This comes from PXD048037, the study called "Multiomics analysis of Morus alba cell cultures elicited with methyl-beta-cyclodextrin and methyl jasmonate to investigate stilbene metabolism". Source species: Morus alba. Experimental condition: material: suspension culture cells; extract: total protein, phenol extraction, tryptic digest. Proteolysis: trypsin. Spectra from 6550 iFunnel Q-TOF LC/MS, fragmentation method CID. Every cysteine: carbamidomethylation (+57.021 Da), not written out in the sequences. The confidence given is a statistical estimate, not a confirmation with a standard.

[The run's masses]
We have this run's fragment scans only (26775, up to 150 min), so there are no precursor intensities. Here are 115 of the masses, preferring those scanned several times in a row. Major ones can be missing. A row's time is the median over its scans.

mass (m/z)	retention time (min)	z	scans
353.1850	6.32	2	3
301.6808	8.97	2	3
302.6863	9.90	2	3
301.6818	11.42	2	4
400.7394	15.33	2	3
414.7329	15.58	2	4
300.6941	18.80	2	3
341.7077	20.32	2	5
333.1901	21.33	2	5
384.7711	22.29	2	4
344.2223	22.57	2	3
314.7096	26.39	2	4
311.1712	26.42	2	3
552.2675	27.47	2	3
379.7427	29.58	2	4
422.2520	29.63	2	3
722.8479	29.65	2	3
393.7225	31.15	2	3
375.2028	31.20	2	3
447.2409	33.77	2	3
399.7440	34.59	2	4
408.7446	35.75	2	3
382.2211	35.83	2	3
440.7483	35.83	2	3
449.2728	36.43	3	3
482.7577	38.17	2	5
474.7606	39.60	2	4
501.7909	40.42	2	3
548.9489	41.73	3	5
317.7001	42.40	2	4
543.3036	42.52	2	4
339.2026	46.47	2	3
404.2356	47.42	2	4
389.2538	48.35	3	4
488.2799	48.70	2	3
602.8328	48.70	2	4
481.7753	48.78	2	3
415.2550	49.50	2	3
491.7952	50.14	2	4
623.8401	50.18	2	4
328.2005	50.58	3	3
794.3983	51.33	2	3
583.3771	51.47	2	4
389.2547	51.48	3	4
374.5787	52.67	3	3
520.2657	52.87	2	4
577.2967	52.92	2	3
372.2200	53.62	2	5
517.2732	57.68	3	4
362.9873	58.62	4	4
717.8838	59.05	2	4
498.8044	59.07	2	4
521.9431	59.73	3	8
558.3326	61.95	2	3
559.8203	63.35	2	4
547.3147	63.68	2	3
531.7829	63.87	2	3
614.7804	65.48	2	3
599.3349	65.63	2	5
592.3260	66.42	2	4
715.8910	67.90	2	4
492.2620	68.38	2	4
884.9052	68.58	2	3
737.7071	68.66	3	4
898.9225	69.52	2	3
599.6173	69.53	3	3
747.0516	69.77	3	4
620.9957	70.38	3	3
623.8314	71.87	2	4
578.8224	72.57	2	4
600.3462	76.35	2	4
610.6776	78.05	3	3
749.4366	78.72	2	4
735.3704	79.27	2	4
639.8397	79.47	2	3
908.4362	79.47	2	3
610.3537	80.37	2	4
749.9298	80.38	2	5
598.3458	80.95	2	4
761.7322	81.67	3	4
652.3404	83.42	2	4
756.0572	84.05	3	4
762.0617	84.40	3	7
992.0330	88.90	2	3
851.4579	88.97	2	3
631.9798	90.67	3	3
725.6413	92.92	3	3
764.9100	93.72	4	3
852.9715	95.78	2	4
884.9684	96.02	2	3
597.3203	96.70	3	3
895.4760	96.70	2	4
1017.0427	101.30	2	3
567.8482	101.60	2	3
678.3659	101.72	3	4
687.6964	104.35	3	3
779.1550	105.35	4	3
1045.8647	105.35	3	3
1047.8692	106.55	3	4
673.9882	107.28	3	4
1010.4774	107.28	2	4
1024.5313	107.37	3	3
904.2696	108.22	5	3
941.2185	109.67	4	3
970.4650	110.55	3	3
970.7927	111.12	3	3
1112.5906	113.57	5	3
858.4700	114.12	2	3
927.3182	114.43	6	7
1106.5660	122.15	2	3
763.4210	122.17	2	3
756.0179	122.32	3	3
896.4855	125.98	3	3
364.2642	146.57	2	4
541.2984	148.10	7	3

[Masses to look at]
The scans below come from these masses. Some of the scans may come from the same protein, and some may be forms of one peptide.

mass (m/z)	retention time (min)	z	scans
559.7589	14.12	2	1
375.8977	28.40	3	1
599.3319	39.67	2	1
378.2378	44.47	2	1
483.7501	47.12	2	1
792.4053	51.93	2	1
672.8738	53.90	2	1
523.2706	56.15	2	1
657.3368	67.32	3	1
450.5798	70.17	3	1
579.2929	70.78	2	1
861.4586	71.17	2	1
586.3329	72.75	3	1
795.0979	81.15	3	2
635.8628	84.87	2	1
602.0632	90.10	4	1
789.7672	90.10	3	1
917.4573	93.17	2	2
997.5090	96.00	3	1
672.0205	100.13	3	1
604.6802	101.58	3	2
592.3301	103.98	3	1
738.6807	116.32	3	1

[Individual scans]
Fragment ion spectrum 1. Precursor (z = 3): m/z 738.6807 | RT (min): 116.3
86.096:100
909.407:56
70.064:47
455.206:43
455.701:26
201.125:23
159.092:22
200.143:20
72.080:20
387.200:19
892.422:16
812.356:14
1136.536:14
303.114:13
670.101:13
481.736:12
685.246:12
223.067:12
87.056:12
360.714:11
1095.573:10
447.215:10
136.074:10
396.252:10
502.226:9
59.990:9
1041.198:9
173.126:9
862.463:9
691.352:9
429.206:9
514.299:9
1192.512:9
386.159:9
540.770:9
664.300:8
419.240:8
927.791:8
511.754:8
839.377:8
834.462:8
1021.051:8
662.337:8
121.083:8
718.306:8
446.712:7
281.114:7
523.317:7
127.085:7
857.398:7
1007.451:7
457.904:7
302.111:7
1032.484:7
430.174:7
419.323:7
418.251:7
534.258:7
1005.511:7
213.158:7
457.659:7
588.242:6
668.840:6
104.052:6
Candidate sequences:
* SLWDMMNSINLPYDDPFR [very likely, 90%]
Fragment assignments: immonium P at 70.064, immonium L/I at 86.096, immonium N at 87.056, immonium M at 104.052, immonium Y at 136.074, immonium W at 159.092, a2 at 173.126, b2 at 201.125, internal WD at 302.111, b3 at 387.200, y3 at 419.240, internal NSIN at 429.206, y7++ at 455.206, b4 at 502.226, y8++ at 511.754, y4 at 534.258, y11++ at 668.840, y6 at 812.356, y7 at 909.407, y16++ at 1007.451, y9 at 1136.536, b10 at 1192.512

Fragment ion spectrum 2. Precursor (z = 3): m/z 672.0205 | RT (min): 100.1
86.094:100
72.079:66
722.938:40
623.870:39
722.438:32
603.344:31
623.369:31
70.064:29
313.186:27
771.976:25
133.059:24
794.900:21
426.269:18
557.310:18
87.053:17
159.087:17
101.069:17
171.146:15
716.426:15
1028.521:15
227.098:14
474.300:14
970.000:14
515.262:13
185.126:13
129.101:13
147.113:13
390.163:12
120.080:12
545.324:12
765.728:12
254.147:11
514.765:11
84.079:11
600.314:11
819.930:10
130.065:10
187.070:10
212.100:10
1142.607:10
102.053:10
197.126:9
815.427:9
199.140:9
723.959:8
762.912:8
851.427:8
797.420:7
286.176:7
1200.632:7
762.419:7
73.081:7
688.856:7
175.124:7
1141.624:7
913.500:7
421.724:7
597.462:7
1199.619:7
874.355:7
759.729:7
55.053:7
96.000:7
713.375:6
Candidate sequences:
* ALQLPEYPDAAELESVLR [very likely, 90%]
Fragment assignments: immonium P at 70.064, immonium V at 72.079, immonium V isotope at 73.081, immonium L/I at 86.094, immonium Q at 101.069, b2 at 185.126, b3 at 313.186, internal PEY at 390.163, b4 at 426.269, y4 at 474.300, y11++ at 600.314, y5 at 603.344, y6 at 716.426, y14++ at 794.900, b7-H2O at 797.420, b7 at 815.427, y15++ at 851.427, y11 at 1199.619, y11 isotope at 1200.632

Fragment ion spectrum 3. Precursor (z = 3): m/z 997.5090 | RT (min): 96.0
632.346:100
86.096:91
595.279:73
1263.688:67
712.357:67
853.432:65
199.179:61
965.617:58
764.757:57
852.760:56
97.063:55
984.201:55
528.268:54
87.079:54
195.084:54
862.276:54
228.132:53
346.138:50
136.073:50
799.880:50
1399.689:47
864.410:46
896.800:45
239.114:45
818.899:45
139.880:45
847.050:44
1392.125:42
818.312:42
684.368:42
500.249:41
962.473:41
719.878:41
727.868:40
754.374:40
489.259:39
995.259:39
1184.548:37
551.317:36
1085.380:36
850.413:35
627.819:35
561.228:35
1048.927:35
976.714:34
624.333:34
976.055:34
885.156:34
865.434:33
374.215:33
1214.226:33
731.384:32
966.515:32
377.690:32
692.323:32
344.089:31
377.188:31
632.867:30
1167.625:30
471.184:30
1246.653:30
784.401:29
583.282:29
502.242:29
Candidate sequences:
* LIM[Oxidation]GSVSNHVISLAECPVTIVKDSSFK[Carbamyl] [long shot, 35%]
Fragment assignments: immonium L/I at 86.096, a2 at 199.179, b3 at 374.215, y6++ at 377.690, b5-H2O at 500.249, b12++ at 627.819, y11++ at 632.346, b13++ at 684.368, y12++ at 712.357, b14++ at 719.878, y6 at 754.374, b15++ at 784.401, y7 at 853.432, b16++ at 864.410, b18++ at 962.473, y8 at 966.515, b11 at 1167.625, y11-NH3 at 1246.653, y11 at 1263.688

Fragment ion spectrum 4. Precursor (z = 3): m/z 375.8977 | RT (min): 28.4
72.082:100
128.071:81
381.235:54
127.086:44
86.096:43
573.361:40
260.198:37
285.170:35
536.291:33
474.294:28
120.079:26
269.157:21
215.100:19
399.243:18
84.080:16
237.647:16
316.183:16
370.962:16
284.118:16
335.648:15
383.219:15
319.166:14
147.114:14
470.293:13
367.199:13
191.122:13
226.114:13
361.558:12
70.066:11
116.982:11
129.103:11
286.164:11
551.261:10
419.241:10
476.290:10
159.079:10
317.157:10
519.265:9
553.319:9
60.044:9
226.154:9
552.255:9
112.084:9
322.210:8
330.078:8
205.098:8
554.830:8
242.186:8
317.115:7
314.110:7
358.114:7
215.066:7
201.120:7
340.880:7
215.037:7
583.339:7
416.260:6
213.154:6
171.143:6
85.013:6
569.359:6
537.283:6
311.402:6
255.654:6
Candidate sequences:
* RQPK[Carbamyl]VVDIK [very likely, 85%]
Fragment assignments: immonium P at 70.066, immonium V at 72.082, immonium K-NH3 at 84.080, immonium L/I at 86.096, y1-H2O at 129.103, y1 at 147.114, y4++ at 237.647, y2-H2O at 242.186, y2 at 260.198, b2 at 285.170, y4 at 474.294, y8-H2O++ at 476.290, b4-NH3 at 536.291, b4 at 553.319, y5 at 573.361

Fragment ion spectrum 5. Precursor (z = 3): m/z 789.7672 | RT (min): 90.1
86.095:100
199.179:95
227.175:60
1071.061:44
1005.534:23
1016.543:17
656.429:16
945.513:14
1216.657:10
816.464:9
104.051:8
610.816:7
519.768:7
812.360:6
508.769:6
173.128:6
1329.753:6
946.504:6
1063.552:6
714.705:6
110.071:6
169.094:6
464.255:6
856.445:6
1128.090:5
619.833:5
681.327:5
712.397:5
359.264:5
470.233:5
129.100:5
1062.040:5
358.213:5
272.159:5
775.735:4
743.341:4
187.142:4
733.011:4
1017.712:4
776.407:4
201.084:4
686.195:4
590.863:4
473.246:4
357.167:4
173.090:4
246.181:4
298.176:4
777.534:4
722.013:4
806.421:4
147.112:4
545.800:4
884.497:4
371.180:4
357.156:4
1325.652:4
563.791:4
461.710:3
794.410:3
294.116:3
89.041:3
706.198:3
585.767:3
Candidate sequences:
* LIMGSVSNHVISLAECPVTIVK [near certain, 99%]
Fragment assignments: immonium L/I at 86.095, immonium M at 104.051, immonium H at 110.071, y1 at 147.112, a2 at 199.179, internal AE at 201.084, b2 at 227.175, y2 at 246.181, internal SLA at 272.159, internal PVT at 298.176, internal CPV at 357.156, b3 at 358.213, y3 at 359.264, y8-H2O++ at 464.255, b9++ at 470.233, y9++ at 508.769, b10++ at 519.768, b12-H2O++ at 610.816, b12++ at 619.833, y6 at 656.429, b15++ at 776.407, y7 at 816.464, b16++ at 856.445, y8 at 945.513, y19++ at 1005.534, y9 at 1016.543, y20-H2O++ at 1062.040, y20++ at 1071.061, y11 at 1216.657, y12 at 1329.753

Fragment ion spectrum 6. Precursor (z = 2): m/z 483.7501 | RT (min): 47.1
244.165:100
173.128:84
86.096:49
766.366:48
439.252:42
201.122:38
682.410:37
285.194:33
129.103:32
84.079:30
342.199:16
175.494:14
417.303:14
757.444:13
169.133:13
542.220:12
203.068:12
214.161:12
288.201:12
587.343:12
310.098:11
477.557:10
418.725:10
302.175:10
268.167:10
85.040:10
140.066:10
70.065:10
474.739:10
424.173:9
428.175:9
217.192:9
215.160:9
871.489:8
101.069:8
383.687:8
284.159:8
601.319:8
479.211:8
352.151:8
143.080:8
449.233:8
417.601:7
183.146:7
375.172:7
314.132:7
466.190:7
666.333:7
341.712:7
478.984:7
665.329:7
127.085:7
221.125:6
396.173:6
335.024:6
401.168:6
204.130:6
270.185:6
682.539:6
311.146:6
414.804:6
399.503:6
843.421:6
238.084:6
Candidate sequences:
* TVTFDDLR [very likely, 90%]
Fragment assignments: immonium L/I at 86.096, a2 at 173.128, b2 at 201.122, b3-H2O at 284.159, y2 at 288.201, y6-NH3++ at 375.172, y6++ at 383.687, b4 at 449.233, prec-H2O++ at 474.739, y6 at 766.366

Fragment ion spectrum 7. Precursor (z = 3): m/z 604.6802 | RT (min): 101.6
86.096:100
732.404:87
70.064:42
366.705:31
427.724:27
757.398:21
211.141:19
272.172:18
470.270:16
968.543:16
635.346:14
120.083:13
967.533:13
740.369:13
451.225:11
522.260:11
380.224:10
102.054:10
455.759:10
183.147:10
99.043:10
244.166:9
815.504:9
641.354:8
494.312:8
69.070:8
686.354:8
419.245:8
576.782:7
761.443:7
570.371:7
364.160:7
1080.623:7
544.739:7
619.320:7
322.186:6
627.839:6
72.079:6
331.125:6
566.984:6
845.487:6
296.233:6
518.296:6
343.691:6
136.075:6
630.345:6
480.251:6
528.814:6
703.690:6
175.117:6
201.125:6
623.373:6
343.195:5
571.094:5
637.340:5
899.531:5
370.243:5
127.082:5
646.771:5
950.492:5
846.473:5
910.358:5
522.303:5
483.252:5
Candidate sequences:
* [Carbamyl]-LWAKSGAPLIPLAEFR [toss-up, 60%]
* LWAK[Carbamyl]SGAPLIPLAEFR [long shot, 20%]
Fragment assignments for the first candidate: immonium P at 70.064, immonium L/I at 86.096, immonium E at 102.054, immonium F at 120.083, y1 at 175.117, y2 at 322.186, b6++ at 343.691, y6++ at 366.705, b8++ at 427.724, y3 at 451.225, y4 at 522.260, y5 at 635.346, b6 at 686.354, y6 at 732.404, b7-NH3 at 740.369, b7 at 757.398, y7 at 845.487, b9-NH3 at 950.492, b9 at 967.533, b9 isotope at 968.543, b10 at 1080.623

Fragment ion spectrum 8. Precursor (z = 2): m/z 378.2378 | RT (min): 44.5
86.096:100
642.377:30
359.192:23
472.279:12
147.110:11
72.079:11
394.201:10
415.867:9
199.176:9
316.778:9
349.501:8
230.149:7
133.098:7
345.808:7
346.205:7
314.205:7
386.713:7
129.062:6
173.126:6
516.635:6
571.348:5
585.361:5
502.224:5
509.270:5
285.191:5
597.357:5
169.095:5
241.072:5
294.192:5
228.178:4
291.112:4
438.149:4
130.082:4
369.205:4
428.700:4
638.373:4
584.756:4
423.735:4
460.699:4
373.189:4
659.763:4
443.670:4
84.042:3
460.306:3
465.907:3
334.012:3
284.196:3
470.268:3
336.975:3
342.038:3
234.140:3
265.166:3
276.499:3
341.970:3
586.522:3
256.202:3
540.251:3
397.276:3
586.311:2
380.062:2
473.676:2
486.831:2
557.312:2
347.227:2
Candidate sequences:
* LGLIDPK [near certain, 98%]
Fragment assignments: immonium L/I at 86.096, y1 at 147.110, a3 at 256.202, b3 at 284.196, y3 at 359.192, b4 at 397.276, y4 at 472.279, y5 at 585.361, y6 at 642.377

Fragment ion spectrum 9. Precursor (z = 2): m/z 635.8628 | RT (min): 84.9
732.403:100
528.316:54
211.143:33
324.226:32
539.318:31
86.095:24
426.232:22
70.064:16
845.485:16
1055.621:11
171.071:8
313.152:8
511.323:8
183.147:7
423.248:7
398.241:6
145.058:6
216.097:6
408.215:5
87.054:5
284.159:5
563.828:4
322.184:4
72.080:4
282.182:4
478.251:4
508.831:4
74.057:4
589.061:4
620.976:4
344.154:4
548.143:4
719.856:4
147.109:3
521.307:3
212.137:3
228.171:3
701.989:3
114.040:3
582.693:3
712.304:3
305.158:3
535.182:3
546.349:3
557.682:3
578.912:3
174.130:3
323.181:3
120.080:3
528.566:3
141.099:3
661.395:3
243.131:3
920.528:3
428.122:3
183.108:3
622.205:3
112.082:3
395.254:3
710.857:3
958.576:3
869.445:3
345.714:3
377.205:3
Candidate sequences:
* SGAPLIPLAEFR [near certain, 99%]
Fragment assignments: immonium P at 70.064, immonium L/I at 86.095, immonium F at 120.080, internal PL-CO at 183.147, internal PL at 211.143, b3 at 216.097, internal APL at 282.182, y2-NH3 at 305.158, b4 at 313.152, y2 at 322.184, internal PLI at 324.226, a5 at 398.241, y7++ at 423.248, b5 at 426.232, a6 at 511.323, b6-H2O at 521.307, y9++ at 528.316, b6 at 539.318, y10++ at 563.828, y6 at 732.403, y7 at 845.485, y8 at 958.576, y9 at 1055.621

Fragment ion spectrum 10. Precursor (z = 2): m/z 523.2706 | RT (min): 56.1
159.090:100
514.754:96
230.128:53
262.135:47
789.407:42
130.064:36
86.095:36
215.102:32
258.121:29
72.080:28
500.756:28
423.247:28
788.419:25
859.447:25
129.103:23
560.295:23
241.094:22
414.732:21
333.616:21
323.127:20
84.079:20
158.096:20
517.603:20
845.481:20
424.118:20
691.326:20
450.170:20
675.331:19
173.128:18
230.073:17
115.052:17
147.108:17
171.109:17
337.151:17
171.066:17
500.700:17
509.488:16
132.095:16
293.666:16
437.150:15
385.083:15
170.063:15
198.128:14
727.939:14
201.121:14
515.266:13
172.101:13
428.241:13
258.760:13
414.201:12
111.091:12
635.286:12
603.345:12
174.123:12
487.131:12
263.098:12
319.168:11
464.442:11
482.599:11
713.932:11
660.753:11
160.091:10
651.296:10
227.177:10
Candidate sequences:
* WAIDNLADK [near certain, 98%]
Fragment assignments: immonium L/I at 86.095, y1-H2O at 129.103, immonium W at 159.090, a2 at 230.128, b2 at 258.121, y2 at 262.135, y4-H2O at 428.241, prec-NH3++ at 514.754, y5 at 560.295, y6 at 675.331, y7 at 788.419, y8 at 859.447

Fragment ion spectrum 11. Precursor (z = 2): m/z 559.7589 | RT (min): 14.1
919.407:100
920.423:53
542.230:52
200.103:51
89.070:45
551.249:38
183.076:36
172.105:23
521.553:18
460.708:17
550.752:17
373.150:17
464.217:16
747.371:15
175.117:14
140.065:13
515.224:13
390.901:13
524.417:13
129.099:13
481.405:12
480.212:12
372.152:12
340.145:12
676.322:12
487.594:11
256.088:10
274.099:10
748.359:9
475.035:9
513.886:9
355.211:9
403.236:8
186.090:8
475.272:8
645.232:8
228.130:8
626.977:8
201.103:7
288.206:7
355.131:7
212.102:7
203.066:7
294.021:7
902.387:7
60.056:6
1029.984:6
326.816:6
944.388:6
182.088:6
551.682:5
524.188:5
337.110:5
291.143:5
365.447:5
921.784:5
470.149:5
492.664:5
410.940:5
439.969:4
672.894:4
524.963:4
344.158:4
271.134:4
Candidate sequences:
* AQGDADSALDR [near certain, 99%]
Fragment assignments: a2 at 172.105, y1 at 175.117, b2-NH3 at 183.076, b2 at 200.103, internal DS at 203.066, a4 at 344.158, b4-NH3 at 355.131, b4 at 372.152, y3 at 403.236, y10-H2O++ at 515.224, prec-H2O++ at 550.752, prec-NH3++ at 551.249, y6 at 676.322, y7 at 747.371, y9-NH3 at 902.387, y9 at 919.407, b10 at 944.388

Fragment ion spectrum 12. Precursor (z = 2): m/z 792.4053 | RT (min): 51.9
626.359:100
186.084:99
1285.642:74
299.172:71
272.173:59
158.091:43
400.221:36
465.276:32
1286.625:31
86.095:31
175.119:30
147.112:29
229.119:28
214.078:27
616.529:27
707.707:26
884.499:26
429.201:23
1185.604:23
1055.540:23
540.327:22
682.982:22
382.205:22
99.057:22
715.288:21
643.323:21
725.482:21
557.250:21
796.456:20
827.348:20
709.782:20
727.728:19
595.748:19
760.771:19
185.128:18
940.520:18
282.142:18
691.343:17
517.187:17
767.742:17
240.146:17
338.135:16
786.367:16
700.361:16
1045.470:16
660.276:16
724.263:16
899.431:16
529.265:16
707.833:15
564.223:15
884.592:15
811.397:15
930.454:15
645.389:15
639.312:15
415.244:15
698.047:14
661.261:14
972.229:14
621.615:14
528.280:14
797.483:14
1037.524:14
Candidate sequences:
* NAITEDGSGISGPLPR [near certain, 99%]
Fragment assignments: immonium L/I at 86.095, a2 at 158.091, y1 at 175.119, internal AI at 185.128, b2 at 186.084, y2 at 272.173, b3-NH3 at 282.142, b3 at 299.172, b4-H2O at 382.205, b4 at 400.221, y4-NH3 at 465.276, y11++ at 528.280, b5 at 529.265, y6 at 626.359, y13++ at 643.323, y14-NH3++ at 691.343, y8 at 796.456, b9-H2O at 827.348, y10 at 940.520, y11-H2O at 1037.524, b11 at 1045.470, y11 at 1055.540, y13 at 1285.642

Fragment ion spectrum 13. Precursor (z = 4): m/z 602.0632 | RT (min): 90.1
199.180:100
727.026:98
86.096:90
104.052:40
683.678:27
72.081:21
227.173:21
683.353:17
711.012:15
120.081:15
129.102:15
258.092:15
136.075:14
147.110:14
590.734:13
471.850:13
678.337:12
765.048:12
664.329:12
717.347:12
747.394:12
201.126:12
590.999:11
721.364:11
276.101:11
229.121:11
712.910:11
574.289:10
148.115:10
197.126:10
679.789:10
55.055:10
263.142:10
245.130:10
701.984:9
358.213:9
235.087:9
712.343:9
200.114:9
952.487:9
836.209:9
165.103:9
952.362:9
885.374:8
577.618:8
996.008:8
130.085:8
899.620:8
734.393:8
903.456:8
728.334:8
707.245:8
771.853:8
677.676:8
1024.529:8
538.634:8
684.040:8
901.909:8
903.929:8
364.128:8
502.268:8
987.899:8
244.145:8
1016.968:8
Candidate sequences: none found

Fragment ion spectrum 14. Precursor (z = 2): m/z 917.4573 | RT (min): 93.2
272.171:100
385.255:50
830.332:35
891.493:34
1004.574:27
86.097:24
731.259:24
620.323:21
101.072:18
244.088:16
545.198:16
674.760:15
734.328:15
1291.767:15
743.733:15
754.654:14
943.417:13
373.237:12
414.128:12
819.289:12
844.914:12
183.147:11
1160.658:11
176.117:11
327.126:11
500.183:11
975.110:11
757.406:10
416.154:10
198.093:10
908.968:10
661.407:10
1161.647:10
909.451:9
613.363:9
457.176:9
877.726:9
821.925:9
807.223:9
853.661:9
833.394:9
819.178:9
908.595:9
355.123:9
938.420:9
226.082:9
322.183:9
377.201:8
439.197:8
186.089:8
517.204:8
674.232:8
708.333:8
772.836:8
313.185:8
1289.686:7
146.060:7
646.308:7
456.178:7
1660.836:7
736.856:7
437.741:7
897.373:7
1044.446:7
Candidate sequences:
* [Acetyl]-MQNEEGVITELYIPR [near certain, 99%]
Fragment assignments: immonium L/I at 86.097, a1 at 146.060, y2 at 272.171, y3 at 385.255, b3 at 416.154, y7-NH3++ at 437.741, a4 at 517.204, b4 at 545.198, y5 at 661.407, b5 at 674.232, b6 at 731.259, y14-H2O++ at 821.925, b7 at 830.332, y7 at 891.493, b8 at 943.417, y8 at 1004.574, b9 at 1044.446, y10 at 1160.658, y11 at 1289.686, y14 at 1660.836

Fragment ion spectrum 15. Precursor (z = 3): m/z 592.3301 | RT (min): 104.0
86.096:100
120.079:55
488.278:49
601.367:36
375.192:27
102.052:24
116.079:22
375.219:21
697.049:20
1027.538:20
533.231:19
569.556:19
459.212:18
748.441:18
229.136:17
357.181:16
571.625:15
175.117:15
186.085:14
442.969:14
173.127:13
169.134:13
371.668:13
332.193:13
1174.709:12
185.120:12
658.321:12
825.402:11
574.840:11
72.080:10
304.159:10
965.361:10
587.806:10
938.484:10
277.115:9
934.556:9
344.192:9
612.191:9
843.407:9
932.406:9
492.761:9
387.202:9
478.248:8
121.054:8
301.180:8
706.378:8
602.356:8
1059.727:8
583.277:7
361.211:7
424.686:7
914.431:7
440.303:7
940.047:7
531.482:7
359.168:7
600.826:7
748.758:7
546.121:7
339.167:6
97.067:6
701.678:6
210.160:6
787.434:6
Candidate sequences:
* LNASQSLELAFIIAER [very likely, 90%]
Fragment assignments: immonium L/I at 86.096, immonium F at 120.079, y1 at 175.117, y5++ at 301.180, y2 at 304.159, internal LAF at 332.193, y3-H2O at 357.181, y3 at 375.192, y4 at 488.278, b6-H2O at 583.277, y5 at 601.367, y6 at 748.441, b8-H2O at 825.402, b8 at 843.407, b9-H2O at 938.484, b10 at 1027.538

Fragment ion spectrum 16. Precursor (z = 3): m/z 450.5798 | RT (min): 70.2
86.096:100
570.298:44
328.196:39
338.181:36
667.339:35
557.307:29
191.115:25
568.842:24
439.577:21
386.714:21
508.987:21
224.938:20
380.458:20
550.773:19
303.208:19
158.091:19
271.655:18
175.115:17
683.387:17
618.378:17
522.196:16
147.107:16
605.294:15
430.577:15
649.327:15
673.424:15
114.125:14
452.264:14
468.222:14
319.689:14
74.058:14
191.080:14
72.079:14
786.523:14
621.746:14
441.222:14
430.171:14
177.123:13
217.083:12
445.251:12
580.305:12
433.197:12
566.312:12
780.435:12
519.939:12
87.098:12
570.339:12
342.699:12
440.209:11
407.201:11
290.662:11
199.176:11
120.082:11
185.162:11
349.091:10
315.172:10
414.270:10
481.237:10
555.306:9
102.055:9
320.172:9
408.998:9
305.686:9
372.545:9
Candidate sequences:
* AFHTILSEIYR [near certain, 99%]
Fragment assignments: immonium L/I at 86.096, immonium L/I isotope at 87.098, immonium E at 102.055, immonium F at 120.082, y1-NH3 at 158.091, a2 at 191.115, y4++ at 290.662, y2-H2O at 320.172, y2 at 338.181, b8-H2O++ at 441.222, y9-H2O++ at 557.307, y9++ at 566.312, b5 at 570.298, y4 at 580.305, y5-H2O at 649.327, y5 at 667.339, b6 at 683.387, y6 at 780.435

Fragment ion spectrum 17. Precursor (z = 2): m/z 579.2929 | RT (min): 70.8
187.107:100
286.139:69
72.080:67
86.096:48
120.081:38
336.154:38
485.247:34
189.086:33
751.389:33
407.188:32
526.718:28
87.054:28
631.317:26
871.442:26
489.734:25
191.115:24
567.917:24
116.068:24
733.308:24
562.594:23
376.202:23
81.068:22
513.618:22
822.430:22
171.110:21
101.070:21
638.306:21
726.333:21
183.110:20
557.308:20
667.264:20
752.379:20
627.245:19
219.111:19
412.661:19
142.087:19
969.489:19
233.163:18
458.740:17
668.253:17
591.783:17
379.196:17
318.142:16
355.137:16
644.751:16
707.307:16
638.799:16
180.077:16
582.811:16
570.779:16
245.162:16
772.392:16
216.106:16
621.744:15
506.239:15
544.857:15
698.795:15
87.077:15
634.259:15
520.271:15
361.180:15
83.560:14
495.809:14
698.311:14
Candidate sequences:
* STFALCGFVR [long shot, 35%]
Fragment assignments: immonium V at 72.080, immonium L/I at 86.096, immonium F at 120.081, b2 at 189.086, b3-H2O at 318.142, b3 at 336.154, y6++ at 376.202, a4 at 379.196, b4 at 407.188, y8++ at 485.247, b5 at 520.271, prec-NH3++ at 570.779, y5 at 638.306, y6 at 751.389, y7 at 822.430, y8 at 969.489

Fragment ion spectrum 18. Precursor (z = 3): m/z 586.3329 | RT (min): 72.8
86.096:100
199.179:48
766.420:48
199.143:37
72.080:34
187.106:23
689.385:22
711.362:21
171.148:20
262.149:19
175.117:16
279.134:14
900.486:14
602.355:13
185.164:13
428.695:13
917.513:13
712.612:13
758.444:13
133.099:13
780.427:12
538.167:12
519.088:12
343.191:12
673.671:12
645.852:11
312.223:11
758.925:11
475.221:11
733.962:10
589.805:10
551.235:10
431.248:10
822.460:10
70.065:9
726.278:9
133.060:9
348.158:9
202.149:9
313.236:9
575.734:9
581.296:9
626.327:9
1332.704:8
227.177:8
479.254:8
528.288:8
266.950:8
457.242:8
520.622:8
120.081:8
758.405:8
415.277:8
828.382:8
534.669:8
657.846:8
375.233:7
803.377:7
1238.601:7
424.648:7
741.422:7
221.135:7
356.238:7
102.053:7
Candidate sequences:
* VVLIGDSGVGK[Carbamyl]SNLLSR [very likely, 90%]
Fragment assignments: immonium V at 72.080, immonium L/I at 86.096, a2 at 171.148, y1 at 175.117, b2 at 199.143, y2 at 262.149, b3 at 312.223, y3 at 375.233, y5 at 602.355, b13-H2O++ at 626.327, y13-H2O++ at 657.846, y6 at 689.385, b8 at 741.422, b9-H2O at 822.460, y8-NH3 at 900.486, y8 at 917.513, y13 at 1332.704

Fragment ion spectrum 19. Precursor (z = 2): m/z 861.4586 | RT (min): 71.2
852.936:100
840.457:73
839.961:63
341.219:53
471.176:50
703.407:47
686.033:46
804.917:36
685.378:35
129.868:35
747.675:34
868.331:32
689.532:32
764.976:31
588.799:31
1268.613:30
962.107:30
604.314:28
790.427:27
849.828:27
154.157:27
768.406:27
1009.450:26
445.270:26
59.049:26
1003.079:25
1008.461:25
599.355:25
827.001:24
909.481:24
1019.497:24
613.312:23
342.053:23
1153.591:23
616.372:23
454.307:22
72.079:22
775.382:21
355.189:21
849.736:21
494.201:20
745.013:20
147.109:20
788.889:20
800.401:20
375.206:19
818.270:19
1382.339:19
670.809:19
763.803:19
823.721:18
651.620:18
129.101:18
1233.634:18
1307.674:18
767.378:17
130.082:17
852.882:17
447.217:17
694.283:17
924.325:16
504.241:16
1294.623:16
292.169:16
Candidate sequences:
* IGVAIDFSESSK[Carbamyl]NALK [very likely, 90%]
Fragment assignments: immonium V at 72.079, y1-H2O at 129.101, b4 at 341.219, y4 at 445.270, b5 at 454.307, y5-NH3 at 599.355, y5 at 616.372, y6 at 703.407, y7 at 790.427, y15++ at 804.917, prec-NH3++ at 852.936, b10 at 1019.497, y10 at 1153.591, y11 at 1268.613

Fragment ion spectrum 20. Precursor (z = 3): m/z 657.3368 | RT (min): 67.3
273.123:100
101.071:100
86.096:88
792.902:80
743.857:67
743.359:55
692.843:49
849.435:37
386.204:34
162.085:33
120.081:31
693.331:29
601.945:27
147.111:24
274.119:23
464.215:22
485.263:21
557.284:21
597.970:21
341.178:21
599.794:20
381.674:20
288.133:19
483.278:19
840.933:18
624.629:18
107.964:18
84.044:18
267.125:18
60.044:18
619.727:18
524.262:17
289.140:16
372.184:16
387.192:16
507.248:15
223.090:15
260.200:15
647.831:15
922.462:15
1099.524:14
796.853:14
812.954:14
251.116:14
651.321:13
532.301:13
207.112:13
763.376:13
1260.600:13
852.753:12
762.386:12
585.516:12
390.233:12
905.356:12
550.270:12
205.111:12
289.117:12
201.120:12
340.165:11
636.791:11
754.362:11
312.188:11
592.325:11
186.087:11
Candidate sequences:
* SGQIVTWVSDPMHGNTIK [near certain, 99%]
Fragment assignments: a1 at 60.044, immonium Q-NH3 at 84.044, immonium L/I at 86.096, immonium Q at 101.071, y1 at 147.111, internal GQ at 186.087, y2 at 260.200, b3 at 273.123, internal TW at 288.133, b4 at 386.204, b5 at 485.263, y5 at 532.301, y10++ at 550.270, y11++ at 599.794, prec-H2O+++ at 651.321, y12++ at 692.843, y13++ at 743.359, y13++ isotope at 743.857, y14++ at 792.902, b15-NH3++ at 796.853, y15-NH3++ at 840.933, y15++ at 849.435, y10 at 1099.524

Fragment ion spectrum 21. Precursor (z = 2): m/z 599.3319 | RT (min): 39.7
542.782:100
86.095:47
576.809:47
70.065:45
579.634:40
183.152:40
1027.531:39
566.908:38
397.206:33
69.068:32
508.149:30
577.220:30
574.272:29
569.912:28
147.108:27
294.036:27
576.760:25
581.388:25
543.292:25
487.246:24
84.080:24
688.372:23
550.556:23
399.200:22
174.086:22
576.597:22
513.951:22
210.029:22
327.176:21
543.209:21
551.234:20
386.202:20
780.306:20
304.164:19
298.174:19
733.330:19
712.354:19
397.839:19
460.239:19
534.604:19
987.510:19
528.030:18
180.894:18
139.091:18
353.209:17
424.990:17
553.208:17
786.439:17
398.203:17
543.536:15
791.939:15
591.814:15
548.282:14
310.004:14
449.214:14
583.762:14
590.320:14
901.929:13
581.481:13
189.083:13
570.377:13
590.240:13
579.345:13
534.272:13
Candidate sequences:
* LPSNVLNSPEK [near certain, 99%]
Fragment assignments: immonium P at 70.065, immonium K-NH3 at 84.080, immonium L/I at 86.095, a2 at 183.152, b3 at 298.174, internal PSNV at 398.203, y4 at 460.239, y10-NH3++ at 534.272, y10++ at 542.782, y5 at 574.272, prec-H2O++ at 590.320, y7 at 786.439, y9 at 987.510

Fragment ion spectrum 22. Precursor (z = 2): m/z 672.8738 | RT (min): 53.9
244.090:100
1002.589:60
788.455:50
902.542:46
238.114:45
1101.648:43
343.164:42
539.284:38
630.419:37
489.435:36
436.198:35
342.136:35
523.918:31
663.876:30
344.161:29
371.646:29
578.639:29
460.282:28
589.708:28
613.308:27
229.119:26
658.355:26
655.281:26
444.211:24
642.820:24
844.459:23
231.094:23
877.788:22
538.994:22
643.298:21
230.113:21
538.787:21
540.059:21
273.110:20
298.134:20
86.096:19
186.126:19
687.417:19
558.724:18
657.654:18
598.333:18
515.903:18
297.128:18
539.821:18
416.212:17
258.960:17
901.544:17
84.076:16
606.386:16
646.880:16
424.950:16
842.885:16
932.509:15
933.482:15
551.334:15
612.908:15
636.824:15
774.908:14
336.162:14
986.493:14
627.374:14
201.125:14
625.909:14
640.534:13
Candidate sequences:
* DQVTITQVTIAR [very likely, 90%]
Fragment assignments: immonium L/I at 86.096, b2 at 244.090, b3 at 343.164, a4 at 416.212, b4 at 444.211, y4 at 460.282, b5-H2O at 539.284, y10++ at 551.334, prec-H2O++ at 663.876, y6 at 687.417, y7 at 788.455, y8 at 901.544, y9 at 1002.589, y10 at 1101.648

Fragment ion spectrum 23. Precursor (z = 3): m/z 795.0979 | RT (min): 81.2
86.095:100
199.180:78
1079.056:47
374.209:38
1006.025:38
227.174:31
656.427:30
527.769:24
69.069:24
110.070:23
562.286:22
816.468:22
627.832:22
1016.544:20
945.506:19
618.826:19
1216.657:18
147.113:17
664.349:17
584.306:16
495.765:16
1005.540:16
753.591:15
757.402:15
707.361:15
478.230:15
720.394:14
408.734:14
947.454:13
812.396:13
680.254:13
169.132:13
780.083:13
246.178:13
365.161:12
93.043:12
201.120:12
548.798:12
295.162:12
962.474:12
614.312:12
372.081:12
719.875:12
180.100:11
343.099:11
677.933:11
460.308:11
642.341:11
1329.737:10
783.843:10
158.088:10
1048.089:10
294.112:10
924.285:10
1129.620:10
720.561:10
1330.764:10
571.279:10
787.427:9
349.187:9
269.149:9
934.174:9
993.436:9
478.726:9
Against scan 5, this peptide measures about 15.99 Da heavier. Recurring here: that scan's y2, y6, y7, y8, y9, y11, y12 and y19++. Shifted by that mass, divided by the ion's charge: that scan's b3 to 374.209, b9++ to 478.230, b10++ to 527.769, b12++ to 627.832, y20++ to 1079.056.
Candidate sequences:
* LIM[Oxidation]GSVSNHVISLAECPVTIVK [near certain, 99%]
Fragment assignments: immonium L/I at 86.095, immonium H at 110.070, y1 at 147.113, a2 at 199.180, internal IS at 201.120, b2 at 227.174, y2 at 246.178, b3 at 374.209, y7++ at 408.734, y4 at 460.308, b9++ at 478.230, b10++ at 527.769, b11++ at 584.306, b12-H2O++ at 618.826, b12++ at 627.832, y6 at 656.427, b14++ at 719.875, y21+++ at 757.402, y7 at 816.468, y8 at 945.506, b18++ at 962.474, y19++ at 1005.540, y9 at 1016.544, y20++ at 1079.056, y10 at 1129.620, y11 at 1216.657, y12 at 1329.737

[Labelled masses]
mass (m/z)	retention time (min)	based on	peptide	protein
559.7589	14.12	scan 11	AQGDADSALDR	40S ribosomal protein S21 (W9R6P8)
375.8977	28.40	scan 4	RQPK[Carbamyl]VVDIK	SHSP domain-containing protein (W9QR81)
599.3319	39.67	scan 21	LPSNVLNSPEK	ER membrane protein complex subunit 10 (W9S3W5)
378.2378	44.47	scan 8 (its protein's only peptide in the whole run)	LGLIDPK	DUF668 domain-containing protein (W9QG70) (rests on one peptide)
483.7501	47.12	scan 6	TVTFDDLR	a variant or close relative of Phospho-2-dehydro-3-deoxyheptonate aldolase (W9RWI1)
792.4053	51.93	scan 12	NAITEDGSGISGPLPR	2-oxoadipate dioxygenase/decarboxylase (W9R1L8)
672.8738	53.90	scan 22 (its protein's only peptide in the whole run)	DQVTITQVTIAR	Prefoldin subunit 3 (W9RUV8) (rests on one peptide)
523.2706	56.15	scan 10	WAIDNLADK	UspA domain-containing protein (W9RS34)
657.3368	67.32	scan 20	SGQIVTWVSDPMHGNTIK	Phospho-2-dehydro-3-deoxyheptonate aldolase (W9RWI1)
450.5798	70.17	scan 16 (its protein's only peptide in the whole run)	AFHTILSEIYR	Ras-related protein RABA2a (W9SQH3) (rests on one peptide)
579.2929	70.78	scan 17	STFALCGFVR (only a guess)	40S ribosomal protein S21 (W9R6P8), if the peptide is right
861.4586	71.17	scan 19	IGVAIDFSESSK[Carbamyl]NALK	UspA domain-containing protein (W9RS34)
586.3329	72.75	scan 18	VVLIGDSGVGK[Carbamyl]SNLLSR	Ras-related protein RABA1f (W9S741)
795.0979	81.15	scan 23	LIM[Oxidation]GSVSNHVISLAECPVTIVK	UspA domain-containing protein (W9RS34)
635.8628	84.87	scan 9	SGAPLIPLAEFR	UspA domain-containing protein (W9RS34)
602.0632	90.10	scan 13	unknown	-
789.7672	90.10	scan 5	LIMGSVSNHVISLAECPVTIVK	UspA domain-containing protein (W9RS34)
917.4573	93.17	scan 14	[Acetyl]-MQNEEGVITELYIPR	40S ribosomal protein S21 (W9R6P8)
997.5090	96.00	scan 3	LIM[Oxidation]GSVSNHVISLAECPVTIVKDSSFK[Carbamyl] (only a guess)	UspA domain-containing protein (W9RS34), if the peptide is right
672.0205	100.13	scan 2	ALQLPEYPDAAELESVLR	Phospho-2-dehydro-3-deoxyheptonate aldolase (W9RWI1)
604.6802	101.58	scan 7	[Carbamyl]-LWAKSGAPLIPLAEFR (uncertain)	UspA domain-containing protein (W9RS34), if the peptide is right
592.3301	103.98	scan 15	LNASQSLELAFIIAER	Phospho-2-dehydro-3-deoxyheptonate aldolase (W9RWI1)
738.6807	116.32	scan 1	SLWDMMNSINLPYDDPFR	SHSP domain-containing protein (W9QR81)

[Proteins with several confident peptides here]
- Scans 1 and 4: 2 peptides of SHSP domain-containing protein (L484_016474, W9QR81, Morus notabilis). These scans cover residues 32-49 and 170-178 of its 194 residues.
- Scans 2, 6, 15 and 20: 4 peptides of Phospho-2-dehydro-3-deoxyheptonate aldolase (L484_012737, W9RWI1, Morus notabilis) or of its close relatives.
- Scans 5, 9, 10, 19 and 23: 4 peptides of UspA domain-containing protein (L484_023651, W9RS34, Morus notabilis). These scans cover residues 7-31, 56-67 and 136-157 of its 164 residues. Scans 3 and 7 may belong here too.
- Scans 11 and 14: 2 peptides of 40S ribosomal protein S21 (L484_023537, W9R6P8, Morus notabilis). These scans cover residues 1-15 and 60-70 of its 82 residues. Scan 17 may belong here too.